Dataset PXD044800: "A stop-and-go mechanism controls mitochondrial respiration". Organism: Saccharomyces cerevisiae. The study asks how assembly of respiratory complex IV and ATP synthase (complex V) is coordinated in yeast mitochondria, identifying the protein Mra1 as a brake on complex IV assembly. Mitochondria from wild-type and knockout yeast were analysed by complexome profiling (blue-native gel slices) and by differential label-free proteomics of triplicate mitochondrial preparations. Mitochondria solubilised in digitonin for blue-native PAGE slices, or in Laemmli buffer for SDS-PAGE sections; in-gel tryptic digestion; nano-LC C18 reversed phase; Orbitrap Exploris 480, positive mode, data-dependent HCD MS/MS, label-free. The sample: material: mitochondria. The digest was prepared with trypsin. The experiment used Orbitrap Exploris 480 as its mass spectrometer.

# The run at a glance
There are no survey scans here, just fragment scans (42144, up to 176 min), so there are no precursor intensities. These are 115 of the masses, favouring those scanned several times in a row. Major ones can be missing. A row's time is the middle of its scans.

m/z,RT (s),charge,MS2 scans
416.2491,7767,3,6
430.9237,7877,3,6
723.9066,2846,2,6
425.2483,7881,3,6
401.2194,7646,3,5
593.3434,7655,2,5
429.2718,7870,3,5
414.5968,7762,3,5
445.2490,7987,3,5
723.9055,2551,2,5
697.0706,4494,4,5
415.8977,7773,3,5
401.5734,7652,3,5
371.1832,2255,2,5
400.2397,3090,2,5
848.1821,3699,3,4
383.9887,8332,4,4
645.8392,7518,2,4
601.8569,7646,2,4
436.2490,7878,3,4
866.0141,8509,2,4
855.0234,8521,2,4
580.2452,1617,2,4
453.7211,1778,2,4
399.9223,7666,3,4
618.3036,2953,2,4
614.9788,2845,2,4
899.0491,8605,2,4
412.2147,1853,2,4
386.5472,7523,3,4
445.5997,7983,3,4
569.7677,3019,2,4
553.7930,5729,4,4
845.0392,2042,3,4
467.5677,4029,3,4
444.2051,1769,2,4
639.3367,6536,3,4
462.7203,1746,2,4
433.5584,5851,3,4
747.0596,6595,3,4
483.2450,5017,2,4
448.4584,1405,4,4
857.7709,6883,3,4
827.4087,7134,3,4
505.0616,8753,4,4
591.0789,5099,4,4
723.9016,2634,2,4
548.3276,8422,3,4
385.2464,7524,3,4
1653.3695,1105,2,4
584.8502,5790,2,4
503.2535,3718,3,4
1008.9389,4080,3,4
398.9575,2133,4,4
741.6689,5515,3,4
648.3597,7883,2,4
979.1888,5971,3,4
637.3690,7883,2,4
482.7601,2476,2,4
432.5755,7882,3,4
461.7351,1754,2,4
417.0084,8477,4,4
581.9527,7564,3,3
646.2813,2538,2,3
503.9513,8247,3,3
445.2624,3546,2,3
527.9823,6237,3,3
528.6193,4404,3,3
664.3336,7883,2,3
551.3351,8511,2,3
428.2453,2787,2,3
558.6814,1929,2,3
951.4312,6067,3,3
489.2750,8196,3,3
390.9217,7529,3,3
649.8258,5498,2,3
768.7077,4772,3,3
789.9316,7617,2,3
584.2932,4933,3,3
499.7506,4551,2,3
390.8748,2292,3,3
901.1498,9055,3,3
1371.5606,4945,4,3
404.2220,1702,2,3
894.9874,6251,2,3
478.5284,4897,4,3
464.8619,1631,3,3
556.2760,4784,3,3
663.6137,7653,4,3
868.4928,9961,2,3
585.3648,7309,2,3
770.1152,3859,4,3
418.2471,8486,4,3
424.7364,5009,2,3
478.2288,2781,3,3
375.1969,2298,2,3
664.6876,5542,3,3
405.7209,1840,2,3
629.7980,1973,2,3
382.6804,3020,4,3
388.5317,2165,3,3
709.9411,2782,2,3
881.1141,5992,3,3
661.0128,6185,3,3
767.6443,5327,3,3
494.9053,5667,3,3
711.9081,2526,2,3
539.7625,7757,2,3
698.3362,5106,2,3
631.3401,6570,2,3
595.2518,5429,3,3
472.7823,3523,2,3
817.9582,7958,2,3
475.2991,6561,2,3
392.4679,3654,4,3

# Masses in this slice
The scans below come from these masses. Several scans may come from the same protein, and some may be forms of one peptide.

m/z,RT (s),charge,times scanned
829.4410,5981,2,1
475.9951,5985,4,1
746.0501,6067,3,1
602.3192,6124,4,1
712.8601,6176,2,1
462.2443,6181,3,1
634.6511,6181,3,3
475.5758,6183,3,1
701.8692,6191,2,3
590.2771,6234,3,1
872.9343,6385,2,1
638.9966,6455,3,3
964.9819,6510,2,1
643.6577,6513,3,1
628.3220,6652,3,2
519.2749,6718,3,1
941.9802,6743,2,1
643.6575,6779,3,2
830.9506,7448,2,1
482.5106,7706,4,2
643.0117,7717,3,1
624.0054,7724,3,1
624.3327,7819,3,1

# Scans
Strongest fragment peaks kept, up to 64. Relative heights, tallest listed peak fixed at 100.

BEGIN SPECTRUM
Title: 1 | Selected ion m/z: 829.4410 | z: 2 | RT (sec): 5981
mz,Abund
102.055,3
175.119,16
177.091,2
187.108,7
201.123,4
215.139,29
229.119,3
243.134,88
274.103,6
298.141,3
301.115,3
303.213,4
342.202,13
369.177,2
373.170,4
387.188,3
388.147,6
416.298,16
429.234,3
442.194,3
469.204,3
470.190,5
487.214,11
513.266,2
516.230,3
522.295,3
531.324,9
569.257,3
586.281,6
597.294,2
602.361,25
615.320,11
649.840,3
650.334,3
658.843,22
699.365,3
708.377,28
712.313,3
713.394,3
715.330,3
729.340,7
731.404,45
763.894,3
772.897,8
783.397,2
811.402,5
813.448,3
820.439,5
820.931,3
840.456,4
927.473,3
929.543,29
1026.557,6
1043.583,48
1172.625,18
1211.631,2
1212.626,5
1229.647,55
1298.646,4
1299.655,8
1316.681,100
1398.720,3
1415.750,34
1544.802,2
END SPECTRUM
Fragment assignments:
175.119  y1
303.213  y2
416.298  y3
531.324  y4
602.361  y5
731.404  y6
929.543  y8
1043.583  y9
522.295  y9^2
1172.625  y10
1229.647  y11
1316.681  y12
658.843  y12^2
1415.750  y13
708.377  y13^2
1544.802  y14
772.897  y14^2
243.134  b2
342.202  b3
429.234  b4
729.340  b7
927.473  b9
713.394  y6-18
813.448  y7-17
1026.557  y9-17
1211.631  y11-18
1212.626  y11-17
1299.655  y12-17
649.840  y12-18^2
650.334  y12-17^2
1398.720  y13-17
699.365  y13-18^2
763.894  y14-18^2
712.313  b7-17
215.139  a2
820.439  precursor-18^2
820.931  precursor-17^2
187.108  int. VS
201.123  int. EV-28
229.119  int. EV
274.103  int. SGE
301.115  int. GEN
373.170  int. EVSG
388.147  int. SGEN
102.055  immonium E
Peptide: LEVSGENVVEADLKR (confidence 0.99)
Source protein: Cytochrome b-c1 complex subunit 2, mitochondrial (QCR2, P07257)

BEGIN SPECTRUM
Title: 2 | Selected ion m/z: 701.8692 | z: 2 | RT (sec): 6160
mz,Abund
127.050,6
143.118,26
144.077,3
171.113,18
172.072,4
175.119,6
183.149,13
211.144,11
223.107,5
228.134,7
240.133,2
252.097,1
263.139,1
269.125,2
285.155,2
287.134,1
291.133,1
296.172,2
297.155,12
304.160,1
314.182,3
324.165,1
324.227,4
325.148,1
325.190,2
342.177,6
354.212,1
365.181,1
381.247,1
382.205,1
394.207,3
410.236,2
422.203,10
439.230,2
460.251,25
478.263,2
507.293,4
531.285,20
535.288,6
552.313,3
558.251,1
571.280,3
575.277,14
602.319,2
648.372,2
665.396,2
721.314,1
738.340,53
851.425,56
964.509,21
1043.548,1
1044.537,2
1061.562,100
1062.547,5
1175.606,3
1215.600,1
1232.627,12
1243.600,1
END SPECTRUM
Fragment assignments:
175.119  y1
304.160  y2
460.251  y4
575.277  y5
738.340  y6
851.425  y7
964.509  y8
1061.562  y9
531.285  y9^2
1175.606  y10
1232.627  y11
171.113  b2
228.134  b3
342.177  b4
439.230  b5
552.313  b6
665.396  b7
287.134  y2-17
558.251  y5-17
721.314  y6-17
1043.548  y9-18
1044.537  y9-17
1215.600  y11-17
324.165  b4-18
325.148  b4-17
422.203  b5-17
535.288  b6-17
648.372  b7-17
143.118  a2
314.182  a4
144.077  int. GN-28
172.072  int. GN
183.149  int. PL-28
211.144  int. PL
269.125  int. GNP
285.155  int. LGN
324.227  int. PLL
382.205  int. LGNP
602.319  int. PLLYD
Peptide: GLGNPLLYDGVER (confidence 0.99)
Source protein: Cytochrome b-c1 complex subunit 2, mitochondrial (QCR2, P07257)

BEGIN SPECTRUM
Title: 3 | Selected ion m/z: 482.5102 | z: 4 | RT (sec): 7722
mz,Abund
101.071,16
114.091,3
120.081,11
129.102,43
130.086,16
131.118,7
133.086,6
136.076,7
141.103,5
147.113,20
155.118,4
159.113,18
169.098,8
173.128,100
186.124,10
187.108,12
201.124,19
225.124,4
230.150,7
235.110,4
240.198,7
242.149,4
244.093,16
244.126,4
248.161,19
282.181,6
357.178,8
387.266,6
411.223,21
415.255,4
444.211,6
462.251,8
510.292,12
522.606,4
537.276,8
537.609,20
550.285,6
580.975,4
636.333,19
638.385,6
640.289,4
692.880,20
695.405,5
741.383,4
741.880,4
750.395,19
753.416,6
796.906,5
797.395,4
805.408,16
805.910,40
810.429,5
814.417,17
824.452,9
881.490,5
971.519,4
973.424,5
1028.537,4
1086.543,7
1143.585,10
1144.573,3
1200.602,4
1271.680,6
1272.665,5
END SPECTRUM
Fragment assignments:
147.113  y1
248.161  y2
411.223  y3
510.292  y4
638.385  y5
753.416  y6
824.452  y7
971.519  y8
1086.543  y9
1271.680  y10
636.333  y10^2
692.880  y11^2
462.251  y11^3
750.395  y12^2
814.417  y13^2
580.975  y14^3
187.108  b2
129.102  y1-18
130.086  y1-17
230.150  y2-18
741.383  y12-18^2
741.880  y12-17^2
805.408  y13-18^2
805.910  y13-17^2
169.098  b2-18
282.181  b3-18
159.113  a2
173.128  int. SL-28
201.124  int. SL
242.149  int. LQ
244.093  int. QD
357.178  int. LQD
444.211  int. SLQD
101.071  immonium Q
120.081  immonium F
136.076  immonium Y
Peptide: VSLQDIK(cam)DFADKVYTK (confidence 0.75); or something unlisted (confidence 0.25)
Source protein: Cytochrome b-c1 complex subunit 2, mitochondrial (QCR2, P07257), if the peptide is right

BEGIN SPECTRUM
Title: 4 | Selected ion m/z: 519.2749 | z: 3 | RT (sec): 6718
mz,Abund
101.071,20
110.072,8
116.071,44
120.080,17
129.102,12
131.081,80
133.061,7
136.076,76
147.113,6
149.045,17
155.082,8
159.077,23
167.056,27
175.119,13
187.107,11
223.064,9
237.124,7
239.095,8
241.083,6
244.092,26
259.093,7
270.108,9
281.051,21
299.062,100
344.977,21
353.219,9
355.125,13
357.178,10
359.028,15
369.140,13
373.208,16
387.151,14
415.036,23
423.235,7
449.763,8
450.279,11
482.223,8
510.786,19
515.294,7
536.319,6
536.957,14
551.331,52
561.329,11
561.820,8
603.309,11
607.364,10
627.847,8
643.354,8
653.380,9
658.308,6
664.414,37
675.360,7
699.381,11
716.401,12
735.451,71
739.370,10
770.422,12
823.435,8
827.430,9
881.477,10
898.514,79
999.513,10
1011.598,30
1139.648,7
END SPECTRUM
Fragment assignments:
147.113  y1
450.279  y3
551.331  y4
664.414  y5
735.451  y6
898.514  y7
449.763  y7^2
1011.598  y8
1139.648  y9
627.847  y10^2
699.381  y11^2
159.077  b2
658.308  b6
129.102  y1-18
561.329  y9-18^2
561.820  y9-17^2
131.081  a2
241.083  int. E(me)D-18
244.092  int. DQ
259.093  int. E(me)D
357.178  int. DQL
369.140  int. E(me)DQ-18
387.151  int. E(me)DQ
101.071  immonium Q
120.080  immonium F
136.076  immonium Y
Peptide: SAE(me)DQLYAITFRK (confidence 0.80); or SAED(me)QLYAITFRK (confidence 0.05)
Source protein: Cytochrome b-c1 complex subunit 2, mitochondrial (QCR2, P07257)

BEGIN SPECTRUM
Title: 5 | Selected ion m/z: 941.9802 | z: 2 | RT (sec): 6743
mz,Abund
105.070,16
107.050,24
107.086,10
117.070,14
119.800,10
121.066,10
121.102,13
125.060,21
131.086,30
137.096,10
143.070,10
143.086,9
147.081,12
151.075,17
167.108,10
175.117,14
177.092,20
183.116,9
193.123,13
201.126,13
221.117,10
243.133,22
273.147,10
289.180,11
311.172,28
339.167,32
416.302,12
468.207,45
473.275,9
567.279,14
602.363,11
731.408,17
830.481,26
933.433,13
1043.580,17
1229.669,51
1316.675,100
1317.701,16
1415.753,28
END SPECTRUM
Against scan 1, the neutral mass is about 225.08 Da heavier. Recurring here: that scan's y1, y3, y5, y6, y9, y11, y12 and y13. Shifted by that mass: that scan's b2 to 468.207 (b4 here), b3 to 567.279 (b5 here).
Fragment assignments:
175.117  y1
416.302  y3
602.363  y5
731.408  y6
830.481  y7
1043.580  y9
1229.669  y11
1316.675  y12
1415.753  y13
339.167  b3
468.207  b4
567.279  b5
311.172  a3
243.133  int. LE
Peptide: (pyro)-ENLEVSGENVVEADLKR (confidence 0.75); or something unlisted (confidence 0.25)
Source protein: Cytochrome b-c1 complex subunit 2, mitochondrial (QCR2, P07257), if the peptide is right

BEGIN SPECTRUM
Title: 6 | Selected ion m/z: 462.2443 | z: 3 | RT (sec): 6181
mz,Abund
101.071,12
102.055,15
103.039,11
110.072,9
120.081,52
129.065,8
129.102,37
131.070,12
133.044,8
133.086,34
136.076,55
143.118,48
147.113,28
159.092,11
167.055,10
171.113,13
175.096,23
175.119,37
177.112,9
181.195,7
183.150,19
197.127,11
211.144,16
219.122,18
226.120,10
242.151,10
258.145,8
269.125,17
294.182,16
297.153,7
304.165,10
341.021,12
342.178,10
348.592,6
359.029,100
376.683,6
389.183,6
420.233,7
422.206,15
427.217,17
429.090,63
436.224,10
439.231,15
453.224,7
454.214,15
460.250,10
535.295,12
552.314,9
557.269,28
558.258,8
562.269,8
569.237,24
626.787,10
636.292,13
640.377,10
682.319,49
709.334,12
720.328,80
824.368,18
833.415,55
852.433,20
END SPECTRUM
Compared with scan 2, this peptide measures about 18.01 Da lighter. Shared peaks include scan 2's b2, b4, b5, b6, y1, y2 and y4. Moved by the same mass: that scan's y5 to 557.269, y6 to 720.328, y7 to 833.415.
Fragment assignments:
175.119  y1
304.165  y2
460.250  y4
557.269  y5
720.328  y6
833.415  y7
171.113  b2
342.178  b4
439.231  b5
552.314  b6
422.206  b5-17
535.295  b6-17
143.118  a2
269.125  int. GNP
102.055  immonium E
136.076  immonium Y
Peptide: GLGNPLLYD(-h2o)GVER (confidence 0.85); or something unlisted (confidence 0.15)
Source protein: Cytochrome b-c1 complex subunit 2, mitochondrial (QCR2, P07257)

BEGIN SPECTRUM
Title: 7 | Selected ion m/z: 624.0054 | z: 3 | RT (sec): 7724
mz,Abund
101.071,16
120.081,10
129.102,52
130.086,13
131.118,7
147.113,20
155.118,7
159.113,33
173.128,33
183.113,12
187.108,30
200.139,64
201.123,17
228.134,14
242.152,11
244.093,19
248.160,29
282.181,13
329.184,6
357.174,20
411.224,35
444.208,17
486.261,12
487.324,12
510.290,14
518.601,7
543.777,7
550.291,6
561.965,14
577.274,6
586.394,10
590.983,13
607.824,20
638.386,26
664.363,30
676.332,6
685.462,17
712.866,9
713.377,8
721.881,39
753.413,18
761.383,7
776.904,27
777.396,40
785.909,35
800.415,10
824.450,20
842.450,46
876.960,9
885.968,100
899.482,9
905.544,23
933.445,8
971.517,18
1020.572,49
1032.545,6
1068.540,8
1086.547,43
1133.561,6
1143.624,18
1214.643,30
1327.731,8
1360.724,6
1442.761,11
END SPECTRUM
Fragment assignments:
147.113  y1
248.160  y2
411.224  y3
510.290  y4
638.386  y5
753.413  y6
824.450  y7
971.517  y8
486.261  y8^2
1086.547  y9
543.777  y9^2
1214.643  y10
607.824  y10^2
1327.731  y11
664.363  y11^2
1442.761  y12
721.881  y12^2
785.909  y13^2
842.450  y14^2
885.968  y15^2
590.983  y15^3
187.108  b2
899.482  b8
1360.724  b12
129.102  y1-18
130.086  y1-17
1068.540  y9-18
776.904  y13-18^2
777.396  y13-17^2
876.960  y15-18^2
282.181  b3-18
550.291  b10-18^2
159.113  a2
173.128  int. SL-28
183.113  int. SL-18
201.123  int. SL
242.152  int. LQ
244.093  int. QD
329.184  int. SLQ
357.174  int. LQD
444.208  int. SLQD
101.071  immonium Q
120.081  immonium F
Peptide: VSLQDIKDFADKVYTK (confidence 0.99)
Source protein: Cytochrome b-c1 complex subunit 2, mitochondrial (QCR2, P07257)

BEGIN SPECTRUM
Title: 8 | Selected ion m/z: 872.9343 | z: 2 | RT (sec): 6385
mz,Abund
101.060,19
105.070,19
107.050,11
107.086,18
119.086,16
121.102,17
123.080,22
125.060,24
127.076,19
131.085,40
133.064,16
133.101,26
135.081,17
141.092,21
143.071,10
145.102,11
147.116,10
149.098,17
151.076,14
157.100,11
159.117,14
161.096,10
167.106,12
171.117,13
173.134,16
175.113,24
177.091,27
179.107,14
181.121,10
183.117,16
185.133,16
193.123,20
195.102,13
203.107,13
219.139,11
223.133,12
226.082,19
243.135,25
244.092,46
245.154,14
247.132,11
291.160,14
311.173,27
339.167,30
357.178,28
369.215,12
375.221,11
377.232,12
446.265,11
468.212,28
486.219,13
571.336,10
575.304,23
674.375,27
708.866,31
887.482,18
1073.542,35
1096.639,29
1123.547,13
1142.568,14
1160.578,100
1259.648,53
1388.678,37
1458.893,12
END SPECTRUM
Fragment assignments:
147.116  y1
375.221  y3
446.265  y4
575.304  y5
674.375  y6
887.482  y8
1073.542  y10
1160.578  y11
1259.648  y12
1388.678  y13
244.092  b2
357.178  b3
486.219  b4
1142.568  y11-18
226.082  b2-18
339.167  b3-18
468.212  b4-18
Peptide: ENLEVSGENVVEADLK (confidence 0.99)
Source protein: Cytochrome b-c1 complex subunit 2, mitochondrial (QCR2, P07257)

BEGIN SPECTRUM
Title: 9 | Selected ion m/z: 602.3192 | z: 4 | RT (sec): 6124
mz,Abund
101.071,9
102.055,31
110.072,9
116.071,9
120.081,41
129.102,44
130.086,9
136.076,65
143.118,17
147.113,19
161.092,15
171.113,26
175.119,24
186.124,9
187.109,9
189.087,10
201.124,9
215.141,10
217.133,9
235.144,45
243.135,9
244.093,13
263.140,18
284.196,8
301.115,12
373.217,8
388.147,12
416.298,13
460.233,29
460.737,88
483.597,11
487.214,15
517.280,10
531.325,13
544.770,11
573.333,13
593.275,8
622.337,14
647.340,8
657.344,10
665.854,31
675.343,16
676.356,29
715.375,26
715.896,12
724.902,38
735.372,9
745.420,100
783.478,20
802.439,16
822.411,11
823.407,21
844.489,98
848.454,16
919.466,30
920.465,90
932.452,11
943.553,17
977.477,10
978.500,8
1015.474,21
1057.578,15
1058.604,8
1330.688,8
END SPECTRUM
Compared with scan 1, this peptide measures about 748.38 Da heavier. Shared peaks include that scan's y1, y3 and y4.
Fragment assignments:
175.119  y1
416.298  y3
531.325  y4
745.420  y6
373.217  y6^2
844.489  y7
943.553  y8
622.337  y11^2
1330.688  y12
665.854  y12^2
715.375  y13^2
263.140  b2
735.372  b6
848.454  b7
977.477  b8
675.343  b12^2
657.344  y12-17^2
822.411  b15-18^2
235.144  a2
301.115  int. GEN
388.147  int. SGEN
102.055  immonium E
136.076  immonium Y
Peptide: VYTKENLEVSGENVVE(me)ADLKR (confidence 0.85); or something unlisted (confidence 0.15)
Source protein: Cytochrome b-c1 complex subunit 2, mitochondrial (QCR2, P07257)

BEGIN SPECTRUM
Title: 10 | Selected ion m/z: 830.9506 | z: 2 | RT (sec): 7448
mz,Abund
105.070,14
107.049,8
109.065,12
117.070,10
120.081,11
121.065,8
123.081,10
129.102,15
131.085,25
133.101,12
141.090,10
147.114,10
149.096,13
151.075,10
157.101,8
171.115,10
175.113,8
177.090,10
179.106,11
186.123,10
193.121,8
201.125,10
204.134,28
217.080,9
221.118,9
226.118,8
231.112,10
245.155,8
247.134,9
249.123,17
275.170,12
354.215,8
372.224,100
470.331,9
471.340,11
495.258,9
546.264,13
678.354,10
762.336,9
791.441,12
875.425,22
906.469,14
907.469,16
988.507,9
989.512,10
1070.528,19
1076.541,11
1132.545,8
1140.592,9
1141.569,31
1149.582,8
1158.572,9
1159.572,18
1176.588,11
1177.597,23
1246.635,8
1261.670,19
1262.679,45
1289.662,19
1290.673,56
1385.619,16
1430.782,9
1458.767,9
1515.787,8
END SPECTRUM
Fragment assignments:
147.114  y1
204.134  y2
275.170  y3
372.224  y4
546.264  b4
762.336  b6
875.425  b7
988.507  b8
1176.588  b10
1289.662  b11
129.102  y1-18
186.123  y2-18
354.215  y4-18
1458.767  y14-18
1158.572  b10-18
1159.572  b10-17
1261.670  a11
226.118  int. PAG
120.081  immonium F
989.512  b8 isotope
Peptide: (fo)-RFVDESLLSTLPAGK (confidence 0.60); or something unlisted (confidence 0.40)
Source protein: Cytochrome b-c1 complex subunit 2, mitochondrial (QCR2, P07257), if the peptide is right

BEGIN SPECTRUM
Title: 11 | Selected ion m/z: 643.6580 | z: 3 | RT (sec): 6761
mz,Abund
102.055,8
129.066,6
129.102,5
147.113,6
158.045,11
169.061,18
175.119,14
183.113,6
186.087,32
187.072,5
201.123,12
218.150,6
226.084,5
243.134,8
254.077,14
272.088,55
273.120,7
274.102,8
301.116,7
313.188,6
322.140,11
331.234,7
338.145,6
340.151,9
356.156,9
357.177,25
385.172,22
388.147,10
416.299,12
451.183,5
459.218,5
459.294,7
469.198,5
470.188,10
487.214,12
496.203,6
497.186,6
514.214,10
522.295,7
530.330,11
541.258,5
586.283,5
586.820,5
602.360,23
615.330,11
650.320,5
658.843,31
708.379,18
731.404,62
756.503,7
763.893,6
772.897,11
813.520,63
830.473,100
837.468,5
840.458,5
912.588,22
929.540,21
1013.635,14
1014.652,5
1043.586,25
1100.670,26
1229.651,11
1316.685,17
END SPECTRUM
Against scan 1, the neutral mass is about 271.08 Da heavier. The peaks in common include that scan's y8, y9, y9^2, y11, y12, y12^2, y13^2 and y14^2. Shifted by that mass: that scan's b2 to 514.214 (b4 here).
Fragment assignments:
175.119  y1
416.299  y3
602.360  y5
731.404  y6
830.473  y7
929.540  y8
1043.586  y9
522.295  y9^2
586.820  y10^2
1229.651  y11
615.330  y11^2
1316.685  y12
658.843  y12^2
708.379  y13^2
772.897  y14^2
158.045  b1
272.088  b2
385.172  b3
514.214  b4
763.893  y14-18^2
254.077  b2-18
496.203  b4-18
497.186  b4-17
357.177  a3
169.061  int. GE-18
187.072  int. GE
243.134  int. LE
274.102  int. SGE
301.116  int. GEN
313.188  int. NVV
388.147  int. SGEN
102.055  immonium E
Peptide: (fo)-ENLEVSGENVVEADLKR (confidence 0.85); or something unlisted (confidence 0.15)
Source protein: Cytochrome b-c1 complex subunit 2, mitochondrial (QCR2, P07257)

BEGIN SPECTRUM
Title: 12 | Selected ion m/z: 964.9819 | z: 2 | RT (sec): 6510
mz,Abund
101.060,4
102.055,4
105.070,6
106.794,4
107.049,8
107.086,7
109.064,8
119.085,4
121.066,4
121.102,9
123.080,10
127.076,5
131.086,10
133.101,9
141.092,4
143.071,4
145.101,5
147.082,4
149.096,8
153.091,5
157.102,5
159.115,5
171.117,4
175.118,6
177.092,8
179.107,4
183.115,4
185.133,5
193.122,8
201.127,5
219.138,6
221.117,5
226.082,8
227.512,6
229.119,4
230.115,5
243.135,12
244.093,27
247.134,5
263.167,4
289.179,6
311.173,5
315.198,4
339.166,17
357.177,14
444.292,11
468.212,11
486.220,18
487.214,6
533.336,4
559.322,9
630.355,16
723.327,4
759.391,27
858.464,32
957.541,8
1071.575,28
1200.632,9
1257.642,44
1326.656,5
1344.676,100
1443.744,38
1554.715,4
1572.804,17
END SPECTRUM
Relative to scan 8, the neutral mass is about 184.10 Da heavier. Shared peaks include that scan's b2, b3 and b4. Moved by the same mass: that scan's y3 to 559.322 (y4 here), y4 to 630.355 (y5 here), y5 to 759.391 (y6 here), y6 to 858.464 (y7 here), y8 to 1071.575 (y9 here).
Fragment assignments:
175.118  y1
444.292  y3
559.322  y4
630.355  y5
759.391  y6
858.464  y7
957.541  y8
1071.575  y9
1200.632  y10
1257.642  y11
1344.676  y12
1443.744  y13
1572.804  y14
244.093  b2
357.177  b3
486.220  b4
1326.656  y12-18
226.082  b2-18
339.166  b3-18
468.212  b4-18
102.055  a1
229.119  int. EV
243.135  int. LE
Peptide: ENLEVSGENVVEADLK(fo)R (confidence 0.90)
Source protein: Cytochrome b-c1 complex subunit 2, mitochondrial (QCR2, P07257)

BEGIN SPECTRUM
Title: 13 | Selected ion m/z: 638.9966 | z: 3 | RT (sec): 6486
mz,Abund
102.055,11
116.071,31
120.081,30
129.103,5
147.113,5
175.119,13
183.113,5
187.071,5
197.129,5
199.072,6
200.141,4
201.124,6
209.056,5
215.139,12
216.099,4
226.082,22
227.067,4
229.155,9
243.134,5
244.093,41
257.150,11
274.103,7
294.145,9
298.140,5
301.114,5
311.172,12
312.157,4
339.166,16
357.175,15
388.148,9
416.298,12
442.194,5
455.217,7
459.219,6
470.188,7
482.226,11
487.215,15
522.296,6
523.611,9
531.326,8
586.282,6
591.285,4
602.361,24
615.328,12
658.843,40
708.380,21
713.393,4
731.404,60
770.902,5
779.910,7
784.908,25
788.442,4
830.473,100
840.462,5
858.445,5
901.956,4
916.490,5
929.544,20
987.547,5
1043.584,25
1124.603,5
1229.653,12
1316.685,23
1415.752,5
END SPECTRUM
Relative to scan 9, this peptide measures about 491.28 Da lighter. Recurring here: scan 9's y1, y3 and y4. Shifted by that mass: scan 9's b6 to 244.093 (b2 here), b7 to 357.175 (b3 here).
Fragment assignments:
175.119  y1
416.298  y3
531.326  y4
602.361  y5
731.404  y6
830.473  y7
929.544  y8
1043.584  y9
522.296  y9^2
1229.653  y11
615.328  y11^2
1316.685  y12
658.843  y12^2
1415.752  y13
708.380  y13^2
779.910  y14^2
244.093  b2
357.175  b3
200.141  y3-17^2
713.393  y6-18
770.902  y14-18^2
226.082  b2-18
227.067  b2-17
339.166  b3-18
482.226  b4-18
102.055  a1
216.099  a2
187.071  int. GE
215.139  int. E(me)V-28
229.155  int. LE(me)-28
243.134  int. E(me)V
257.150  int. LE(me)
274.103  int. SGE
301.114  int. GEN
388.148  int. SGEN
Peptide: ENLE(me)VSGENVVEADLKR (confidence 0.90)
Source protein: Cytochrome b-c1 complex subunit 2, mitochondrial (QCR2, P07257)

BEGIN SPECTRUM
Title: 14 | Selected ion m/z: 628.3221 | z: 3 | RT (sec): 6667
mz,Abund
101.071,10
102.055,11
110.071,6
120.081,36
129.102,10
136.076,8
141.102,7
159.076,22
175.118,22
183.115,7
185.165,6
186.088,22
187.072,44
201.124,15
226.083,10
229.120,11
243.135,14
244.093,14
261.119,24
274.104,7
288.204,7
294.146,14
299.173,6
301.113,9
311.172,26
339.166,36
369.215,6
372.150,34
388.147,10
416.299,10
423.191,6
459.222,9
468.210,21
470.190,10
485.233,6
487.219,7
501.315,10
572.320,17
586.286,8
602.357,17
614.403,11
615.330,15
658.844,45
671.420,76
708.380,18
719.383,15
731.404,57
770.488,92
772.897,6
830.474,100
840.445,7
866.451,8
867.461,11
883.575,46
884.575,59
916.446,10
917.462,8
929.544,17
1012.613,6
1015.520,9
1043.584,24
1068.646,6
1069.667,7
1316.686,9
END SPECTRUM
Relative to scan 13, the neutral mass is about 32.02 Da lighter. The peaks in common include that scan's y6, y7, y8, y9, y11^2, y12, y12^2 and y13^2.
Fragment assignments:
175.118  y1
416.299  y3
602.357  y5
731.404  y6
830.474  y7
929.544  y8
1043.584  y9
615.330  y11^2
1316.686  y12
658.844  y12^2
708.380  y13^2
772.897  y14^2
226.083  b2
339.166  b3
468.210  b4
311.172  a3
274.104  int. SGE
301.113  int. GEN
388.147  int. SGEN
102.055  immonium E
Peptide: (pyro)-ENLEVSGENVVEADLKR (confidence 0.60); or something unlisted (confidence 0.40)
Source protein: Cytochrome b-c1 complex subunit 2, mitochondrial (QCR2, P07257), if the peptide is right

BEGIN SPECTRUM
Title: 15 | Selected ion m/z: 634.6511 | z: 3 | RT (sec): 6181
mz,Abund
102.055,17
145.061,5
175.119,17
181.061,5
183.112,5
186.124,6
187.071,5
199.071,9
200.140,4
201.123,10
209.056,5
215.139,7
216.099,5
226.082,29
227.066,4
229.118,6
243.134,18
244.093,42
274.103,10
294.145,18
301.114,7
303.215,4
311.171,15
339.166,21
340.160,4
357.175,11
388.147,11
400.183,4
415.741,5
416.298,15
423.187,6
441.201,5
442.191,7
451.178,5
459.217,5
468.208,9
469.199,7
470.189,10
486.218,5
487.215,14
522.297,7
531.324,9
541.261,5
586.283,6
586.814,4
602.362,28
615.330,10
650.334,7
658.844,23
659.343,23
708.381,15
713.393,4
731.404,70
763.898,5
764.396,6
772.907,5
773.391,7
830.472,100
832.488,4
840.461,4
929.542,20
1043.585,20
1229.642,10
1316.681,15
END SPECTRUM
Fragment assignments:
175.119  y1
303.215  y2
416.298  y3
531.324  y4
602.362  y5
731.404  y6
830.472  y7
415.741  y7^2
929.542  y8
1043.585  y9
522.297  y9^2
586.814  y10^2
1229.642  y11
615.330  y11^2
1316.681  y12
658.844  y12^2
708.381  y13^2
772.907  y14^2
244.093  b2
357.175  b3
486.218  b4
200.140  y3-17^2
713.393  y6-18
650.334  y12-17^2
763.898  y14-18^2
226.082  b2-18
227.066  b2-17
339.166  b3-18
468.208  b4-18
102.055  a1
216.099  a2
145.061  int. SG
187.071  int. GE
201.123  int. EV-28
215.139  int. LE-28
229.118  int. EV
243.134  int. LE
274.103  int. SGE
301.114  int. GEN
388.147  int. SGEN
400.183  int. GENV
659.343  y12^2 isotope
764.396  y14-18^2 isotope
Peptide: ENLEVSGENVVEADLKR via the M+1 peak (confidence 0.30); or something unlisted (confidence 0.70)
Source protein: Cytochrome b-c1 complex subunit 2, mitochondrial (QCR2, P07257), if the peptide is right

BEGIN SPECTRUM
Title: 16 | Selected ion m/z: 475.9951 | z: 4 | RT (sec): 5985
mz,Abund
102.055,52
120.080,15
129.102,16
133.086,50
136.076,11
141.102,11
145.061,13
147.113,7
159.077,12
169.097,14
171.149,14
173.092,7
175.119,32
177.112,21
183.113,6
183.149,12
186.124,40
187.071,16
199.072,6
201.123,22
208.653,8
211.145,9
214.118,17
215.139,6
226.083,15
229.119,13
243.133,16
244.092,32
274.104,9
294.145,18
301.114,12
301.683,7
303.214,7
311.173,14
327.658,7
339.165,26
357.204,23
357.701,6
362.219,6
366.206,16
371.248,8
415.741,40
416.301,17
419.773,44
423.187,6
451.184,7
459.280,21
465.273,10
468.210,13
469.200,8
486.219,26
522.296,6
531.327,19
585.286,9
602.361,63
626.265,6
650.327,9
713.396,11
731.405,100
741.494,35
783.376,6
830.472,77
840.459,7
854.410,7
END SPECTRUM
Relative to scan 13, the neutral mass is about 14.02 Da lighter. The peaks in common include scan 13's b2, y1, y3, y4, y5, y6, y7 and y9^2.
Fragment assignments:
175.119  y1
303.214  y2
416.301  y3
208.653  y3^2
531.327  y4
602.361  y5
301.683  y5^2
731.405  y6
366.206  y6^2
830.472  y7
415.741  y7^2
465.273  y8^2
522.296  y9^2
244.092  b2
486.219  b4
585.286  b5
713.396  y6-18
357.204  y6-18^2
650.327  y12-17^2
226.083  b2-18
339.165  b3-18
468.210  b4-18
102.055  a1
145.061  int. SG
159.077  int. GE-28
186.124  int. NV-28
187.071  int. GE
201.123  int. EV-28
214.118  int. NV
215.139  int. LE-28
229.119  int. EV
243.133  int. LE
274.104  int. SGE
301.114  int. GEN
Peptide: ENLEVSGENVVEADLKR (confidence 0.99)
Source protein: Cytochrome b-c1 complex subunit 2, mitochondrial (QCR2, P07257)

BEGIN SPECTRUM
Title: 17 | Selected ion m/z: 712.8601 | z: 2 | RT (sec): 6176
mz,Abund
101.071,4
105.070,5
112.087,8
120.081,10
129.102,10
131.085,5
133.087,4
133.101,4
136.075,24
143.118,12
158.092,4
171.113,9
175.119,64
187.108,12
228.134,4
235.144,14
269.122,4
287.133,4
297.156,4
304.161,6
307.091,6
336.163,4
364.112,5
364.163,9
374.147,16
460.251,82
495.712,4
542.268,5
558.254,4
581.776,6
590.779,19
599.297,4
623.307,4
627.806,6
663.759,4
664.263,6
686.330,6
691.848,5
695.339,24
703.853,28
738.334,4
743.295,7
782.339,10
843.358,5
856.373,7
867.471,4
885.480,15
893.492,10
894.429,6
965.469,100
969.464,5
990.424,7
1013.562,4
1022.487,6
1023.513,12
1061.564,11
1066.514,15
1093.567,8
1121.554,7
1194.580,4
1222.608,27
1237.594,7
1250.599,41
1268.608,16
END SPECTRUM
Fragment assignments: -
Peptide: no peptide assigned

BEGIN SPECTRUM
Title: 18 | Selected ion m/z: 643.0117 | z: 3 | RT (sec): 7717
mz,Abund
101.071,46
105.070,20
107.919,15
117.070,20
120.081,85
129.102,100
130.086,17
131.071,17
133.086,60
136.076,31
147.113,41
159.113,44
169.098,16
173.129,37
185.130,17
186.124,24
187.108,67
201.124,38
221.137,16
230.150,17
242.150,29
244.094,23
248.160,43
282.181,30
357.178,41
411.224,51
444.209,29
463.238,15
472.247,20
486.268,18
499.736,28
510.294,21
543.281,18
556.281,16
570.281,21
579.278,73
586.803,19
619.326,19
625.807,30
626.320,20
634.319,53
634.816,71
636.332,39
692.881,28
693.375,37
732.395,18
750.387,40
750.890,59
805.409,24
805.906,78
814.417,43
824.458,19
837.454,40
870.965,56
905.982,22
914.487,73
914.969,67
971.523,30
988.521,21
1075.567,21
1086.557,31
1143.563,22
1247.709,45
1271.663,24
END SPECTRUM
Relative to scan 7, the neutral mass is about 57.02 Da heavier. The peaks in common include that scan's y1, y2, y3, y4, y7, y8, y8^2 and y9. Shifted by that mass, divided by the ion's charge: that scan's y10 to 1271.663, y10^2 to 636.332, y11^2 to 692.881, y12^2 to 750.387, y13^2 to 814.417.
Fragment assignments:
147.113  y1
248.160  y2
411.224  y3
510.294  y4
824.458  y7
971.523  y8
486.268  y8^2
1086.557  y9
1271.663  y10
636.332  y10^2
692.881  y11^2
750.387  y12^2
814.417  y13^2
870.965  y14^2
914.487  y15^2
187.108  b2
543.281  b5
129.102  y1-18
130.086  y1-17
230.150  y2-18
805.409  y13-18^2
805.906  y13-17^2
905.982  y15-17^2
169.098  b2-18
282.181  b3-18
159.113  a2
173.129  int. SL-28
201.124  int. SL
242.150  int. LQ
244.094  int. QD
357.178  int. LQD
444.209  int. SLQD
101.071  immonium Q
120.081  immonium F
136.076  immonium Y
750.890  y12^2 isotope
Peptide: VSLQDIK(cam)DFADKVYTK (confidence 0.70); or something unlisted (confidence 0.30)
Source protein: Cytochrome b-c1 complex subunit 2, mitochondrial (QCR2, P07257), if the peptide is right

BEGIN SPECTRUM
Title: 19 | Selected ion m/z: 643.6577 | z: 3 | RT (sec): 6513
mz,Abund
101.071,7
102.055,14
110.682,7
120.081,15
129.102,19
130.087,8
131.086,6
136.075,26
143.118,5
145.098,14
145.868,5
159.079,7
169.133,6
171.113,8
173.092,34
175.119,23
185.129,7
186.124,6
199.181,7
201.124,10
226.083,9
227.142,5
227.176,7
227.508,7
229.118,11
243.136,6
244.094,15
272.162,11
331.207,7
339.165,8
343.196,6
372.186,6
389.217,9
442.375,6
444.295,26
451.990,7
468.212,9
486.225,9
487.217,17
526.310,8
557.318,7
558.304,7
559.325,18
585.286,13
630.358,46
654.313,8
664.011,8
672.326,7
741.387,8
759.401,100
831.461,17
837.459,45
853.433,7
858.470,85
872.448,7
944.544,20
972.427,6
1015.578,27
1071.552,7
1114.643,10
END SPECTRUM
The same neutral mass as scan 12, at another charge and at about the same time. Shared peaks include scan 12's b2, b4, y1, y3, y4, y5, y6 and y7.
Fragment assignments:
175.119  y1
331.207  y2
444.295  y3
559.325  y4
630.358  y5
759.401  y6
858.470  y7
244.094  b2
486.225  b4
585.286  b5
672.326  b6
972.427  b9
741.387  y6-18
226.083  b2-18
339.165  b3-18
468.212  b4-18
654.313  b6-18
102.055  a1
201.124  int. EV-28
229.118  int. EV
243.136  int. LE
Peptide: ENLEVSGENVVEADLK(fo)R (confidence 0.90)
Source protein: Cytochrome b-c1 complex subunit 2, mitochondrial (QCR2, P07257)

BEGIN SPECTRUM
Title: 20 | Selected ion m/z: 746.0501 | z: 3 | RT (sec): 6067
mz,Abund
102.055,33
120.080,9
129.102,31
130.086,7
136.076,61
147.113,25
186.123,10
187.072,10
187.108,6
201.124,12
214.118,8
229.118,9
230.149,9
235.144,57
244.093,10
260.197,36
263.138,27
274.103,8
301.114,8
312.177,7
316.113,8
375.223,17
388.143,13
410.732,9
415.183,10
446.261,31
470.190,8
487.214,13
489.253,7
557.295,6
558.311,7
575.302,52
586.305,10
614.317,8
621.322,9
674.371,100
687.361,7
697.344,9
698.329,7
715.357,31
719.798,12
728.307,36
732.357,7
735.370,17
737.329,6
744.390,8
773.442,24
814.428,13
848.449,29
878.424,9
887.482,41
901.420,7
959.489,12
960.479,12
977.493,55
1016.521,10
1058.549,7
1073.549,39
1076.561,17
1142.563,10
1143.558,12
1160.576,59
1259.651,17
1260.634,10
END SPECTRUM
Against scan 8, the neutral mass is about 491.27 Da heavier. Shared peaks include that scan's y3, y4, y5, y6, y8, y10, y11 and y12. Moved by the same mass: scan 8's b2 to 735.370 (b6 here), b3 to 848.449 (b7 here), b4 to 977.493 (b8 here).
Fragment assignments:
147.113  y1
260.197  y2
375.223  y3
446.261  y4
575.302  y5
674.371  y6
773.442  y7
887.482  y8
1016.521  y9
1073.549  y10
1160.576  y11
1259.651  y12
263.138  b2
621.322  b5
735.370  b6
848.449  b7
977.493  b8
489.253  b8^2
1076.561  b9
732.357  b13^2
129.102  y1-18
130.086  y1-17
557.295  y5-18
1142.563  y11-18
1143.558  y11-17
959.489  b8-18
1058.549  b9-18
235.144  a2
186.123  int. NV-28
187.072  int. GE
187.108  int. VS
201.124  int. EV-28
214.118  int. NV
229.118  int. EV
230.149  int. TK
244.093  int. EN
274.103  int. SGE
301.114  int. GEN
316.113  int. EAD
388.143  int. SGEN
415.183  int. VEAD
102.055  immonium E
136.076  immonium Y
Peptide: VYTKENLEVSGENVVEADLK (confidence 0.99)
Source protein: Cytochrome b-c1 complex subunit 2, mitochondrial (QCR2, P07257)

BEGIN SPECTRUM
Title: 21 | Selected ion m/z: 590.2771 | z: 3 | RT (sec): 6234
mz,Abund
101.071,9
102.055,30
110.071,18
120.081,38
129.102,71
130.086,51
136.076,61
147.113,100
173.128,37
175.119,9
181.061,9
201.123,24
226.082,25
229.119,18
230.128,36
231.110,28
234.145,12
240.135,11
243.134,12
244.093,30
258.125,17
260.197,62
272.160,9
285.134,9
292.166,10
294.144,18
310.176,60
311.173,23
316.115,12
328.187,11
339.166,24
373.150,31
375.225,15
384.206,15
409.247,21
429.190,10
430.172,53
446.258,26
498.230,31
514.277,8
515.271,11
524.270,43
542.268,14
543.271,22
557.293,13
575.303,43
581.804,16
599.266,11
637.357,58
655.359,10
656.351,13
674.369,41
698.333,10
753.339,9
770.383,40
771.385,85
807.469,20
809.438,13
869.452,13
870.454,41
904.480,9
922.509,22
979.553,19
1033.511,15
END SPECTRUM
Fragment assignments:
147.113  y1
260.197  y2
375.225  y3
446.258  y4
575.303  y5
674.369  y6
244.093  b2
129.102  y1-18
130.086  y1-17
557.293  y5-18
870.454  y8-17
226.082  b2-18
339.166  b3-18
102.055  a1
310.176  int. VVE-18
316.115  int. EAD
328.187  int. VVE
Peptide: ENLEVSGENVVEADLK plus an aluminium ion in place of three protons (+23.958 Da), site not determined (confidence 0.40); or something unlisted (confidence 0.60)
Source protein: Cytochrome b-c1 complex subunit 2, mitochondrial (QCR2, P07257), if the peptide is right

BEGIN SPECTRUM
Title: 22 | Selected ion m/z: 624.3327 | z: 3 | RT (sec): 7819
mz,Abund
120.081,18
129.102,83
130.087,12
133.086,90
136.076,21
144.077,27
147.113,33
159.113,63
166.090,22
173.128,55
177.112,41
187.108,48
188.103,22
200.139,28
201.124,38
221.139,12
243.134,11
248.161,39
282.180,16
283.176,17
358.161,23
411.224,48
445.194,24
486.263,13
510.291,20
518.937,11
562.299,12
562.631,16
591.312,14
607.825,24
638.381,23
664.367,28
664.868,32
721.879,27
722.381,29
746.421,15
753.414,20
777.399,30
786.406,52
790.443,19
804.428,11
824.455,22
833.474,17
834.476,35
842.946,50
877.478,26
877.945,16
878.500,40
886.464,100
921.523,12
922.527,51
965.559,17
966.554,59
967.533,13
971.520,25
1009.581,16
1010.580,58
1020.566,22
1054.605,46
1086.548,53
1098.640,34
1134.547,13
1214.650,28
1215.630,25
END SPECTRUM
Against scan 7, the neutral mass is about 0.98 Da heavier. Shared peaks include that scan's y7, y8, y8^2, y9, y10, y10^2, y11^2 and y12^2. Shifted by that mass, divided by the ion's charge: scan 7's y13^2 to 786.406, y14^2 to 842.946, y15^2 to 886.464, y15^3 to 591.312.
Fragment assignments:
147.113  y1
248.161  y2
411.224  y3
510.291  y4
753.414  y6
824.455  y7
971.520  y8
486.263  y8^2
1086.548  y9
1214.650  y10
607.825  y10^2
664.367  y11^2
721.879  y12^2
786.406  y13^2
842.946  y14^2
562.299  y14^3
886.464  y15^2
591.312  y15^3
187.108  b2
129.102  y1-18
130.087  y1-17
777.399  y13-18^2
877.945  y15-17^2
282.180  b3-18
159.113  a2
173.128  int. SL-28
201.124  int. SL
243.134  int. LQ(deam)
358.161  int. LQ(deam)D
445.194  int. SLQ(deam)D
120.081  immonium F
136.076  immonium Y
562.631  y14^3 isotope
664.868  y11^2 isotope
722.381  y12^2 isotope
Peptide: VSLQ(deam)DIKDFADKVYTK (confidence 0.98)
Source protein: Cytochrome b-c1 complex subunit 2, mitochondrial (QCR2, P07257)

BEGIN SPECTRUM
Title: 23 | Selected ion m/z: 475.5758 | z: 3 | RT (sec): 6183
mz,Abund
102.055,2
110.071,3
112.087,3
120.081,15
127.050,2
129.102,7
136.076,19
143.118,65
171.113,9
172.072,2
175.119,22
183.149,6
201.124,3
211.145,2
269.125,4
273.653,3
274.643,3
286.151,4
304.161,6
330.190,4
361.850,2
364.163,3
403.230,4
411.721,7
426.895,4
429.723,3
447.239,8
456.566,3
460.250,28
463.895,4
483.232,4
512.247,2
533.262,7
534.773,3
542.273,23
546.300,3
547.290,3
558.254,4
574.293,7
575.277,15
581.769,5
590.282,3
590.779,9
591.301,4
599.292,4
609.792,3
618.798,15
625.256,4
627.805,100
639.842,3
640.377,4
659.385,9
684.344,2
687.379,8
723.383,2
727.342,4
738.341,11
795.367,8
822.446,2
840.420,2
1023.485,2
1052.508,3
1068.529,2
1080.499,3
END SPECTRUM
Fragment assignments: -
Peptide: no peptide assigned

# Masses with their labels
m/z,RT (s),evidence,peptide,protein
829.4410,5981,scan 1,LEVSGENVVEADLKR,QCR2
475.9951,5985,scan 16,ENLEVSGENVVEADLKR,QCR2
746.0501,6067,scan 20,VYTKENLEVSGENVVEADLK,QCR2
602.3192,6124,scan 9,VYTKENLEVSGENVVE(me)ADLKR,QCR2
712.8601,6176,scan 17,unlabelled,-
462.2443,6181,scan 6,GLGNPLLYD(-h2o)GVER,QCR2
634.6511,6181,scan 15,ENLEVSGENVVEADLKR via the M+1 peak (only a guess),"QCR2, if the peptide is right"
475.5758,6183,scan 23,unlabelled,-
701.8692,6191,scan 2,GLGNPLLYDGVER,QCR2
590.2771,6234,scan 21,ENLEVSGENVVEADLK with an aluminium ion in place of three protons (+23.958 Da) (unlocalised) (only a guess),"QCR2, if the peptide is right"
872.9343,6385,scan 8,ENLEVSGENVVEADLK,QCR2
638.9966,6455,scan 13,ENLE(me)VSGENVVEADLKR,QCR2
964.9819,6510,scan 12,ENLEVSGENVVEADLK(fo)R,QCR2
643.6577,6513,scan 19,ENLEVSGENVVEADLK(fo)R,QCR2
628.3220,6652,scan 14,(pyro)-ENLEVSGENVVEADLKR (uncertain),"QCR2, if the peptide is right"
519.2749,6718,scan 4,SAE(me)DQLYAITFRK (site uncertain),QCR2
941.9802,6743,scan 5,(pyro)-ENLEVSGENVVEADLKR (uncertain),"QCR2, if the peptide is right"
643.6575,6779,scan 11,(fo)-ENLEVSGENVVEADLKR,QCR2
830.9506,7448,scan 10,(fo)-RFVDESLLSTLPAGK (uncertain),"QCR2, if the peptide is right"
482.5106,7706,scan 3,VSLQDIK(cam)DFADKVYTK (uncertain),"QCR2, if the peptide is right"
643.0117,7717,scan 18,VSLQDIK(cam)DFADKVYTK (uncertain),"QCR2, if the peptide is right"
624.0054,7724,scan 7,VSLQDIKDFADKVYTK,QCR2
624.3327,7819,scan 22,VSLQ(deam)DIKDFADKVYTK,QCR2

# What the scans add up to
- Scans 1, 2, 4, 6, 7, 8, 9, 11, 12, 13, 16, 19, 20 and 22: 8 peptides of Cytochrome b-c1 complex subunit 2, mitochondrial (QCR2, P07257). These scans cover residues 141-199 of its 368 residues. Scans 3, 5, 10, 14, 15, 18 and 21 may belong here too.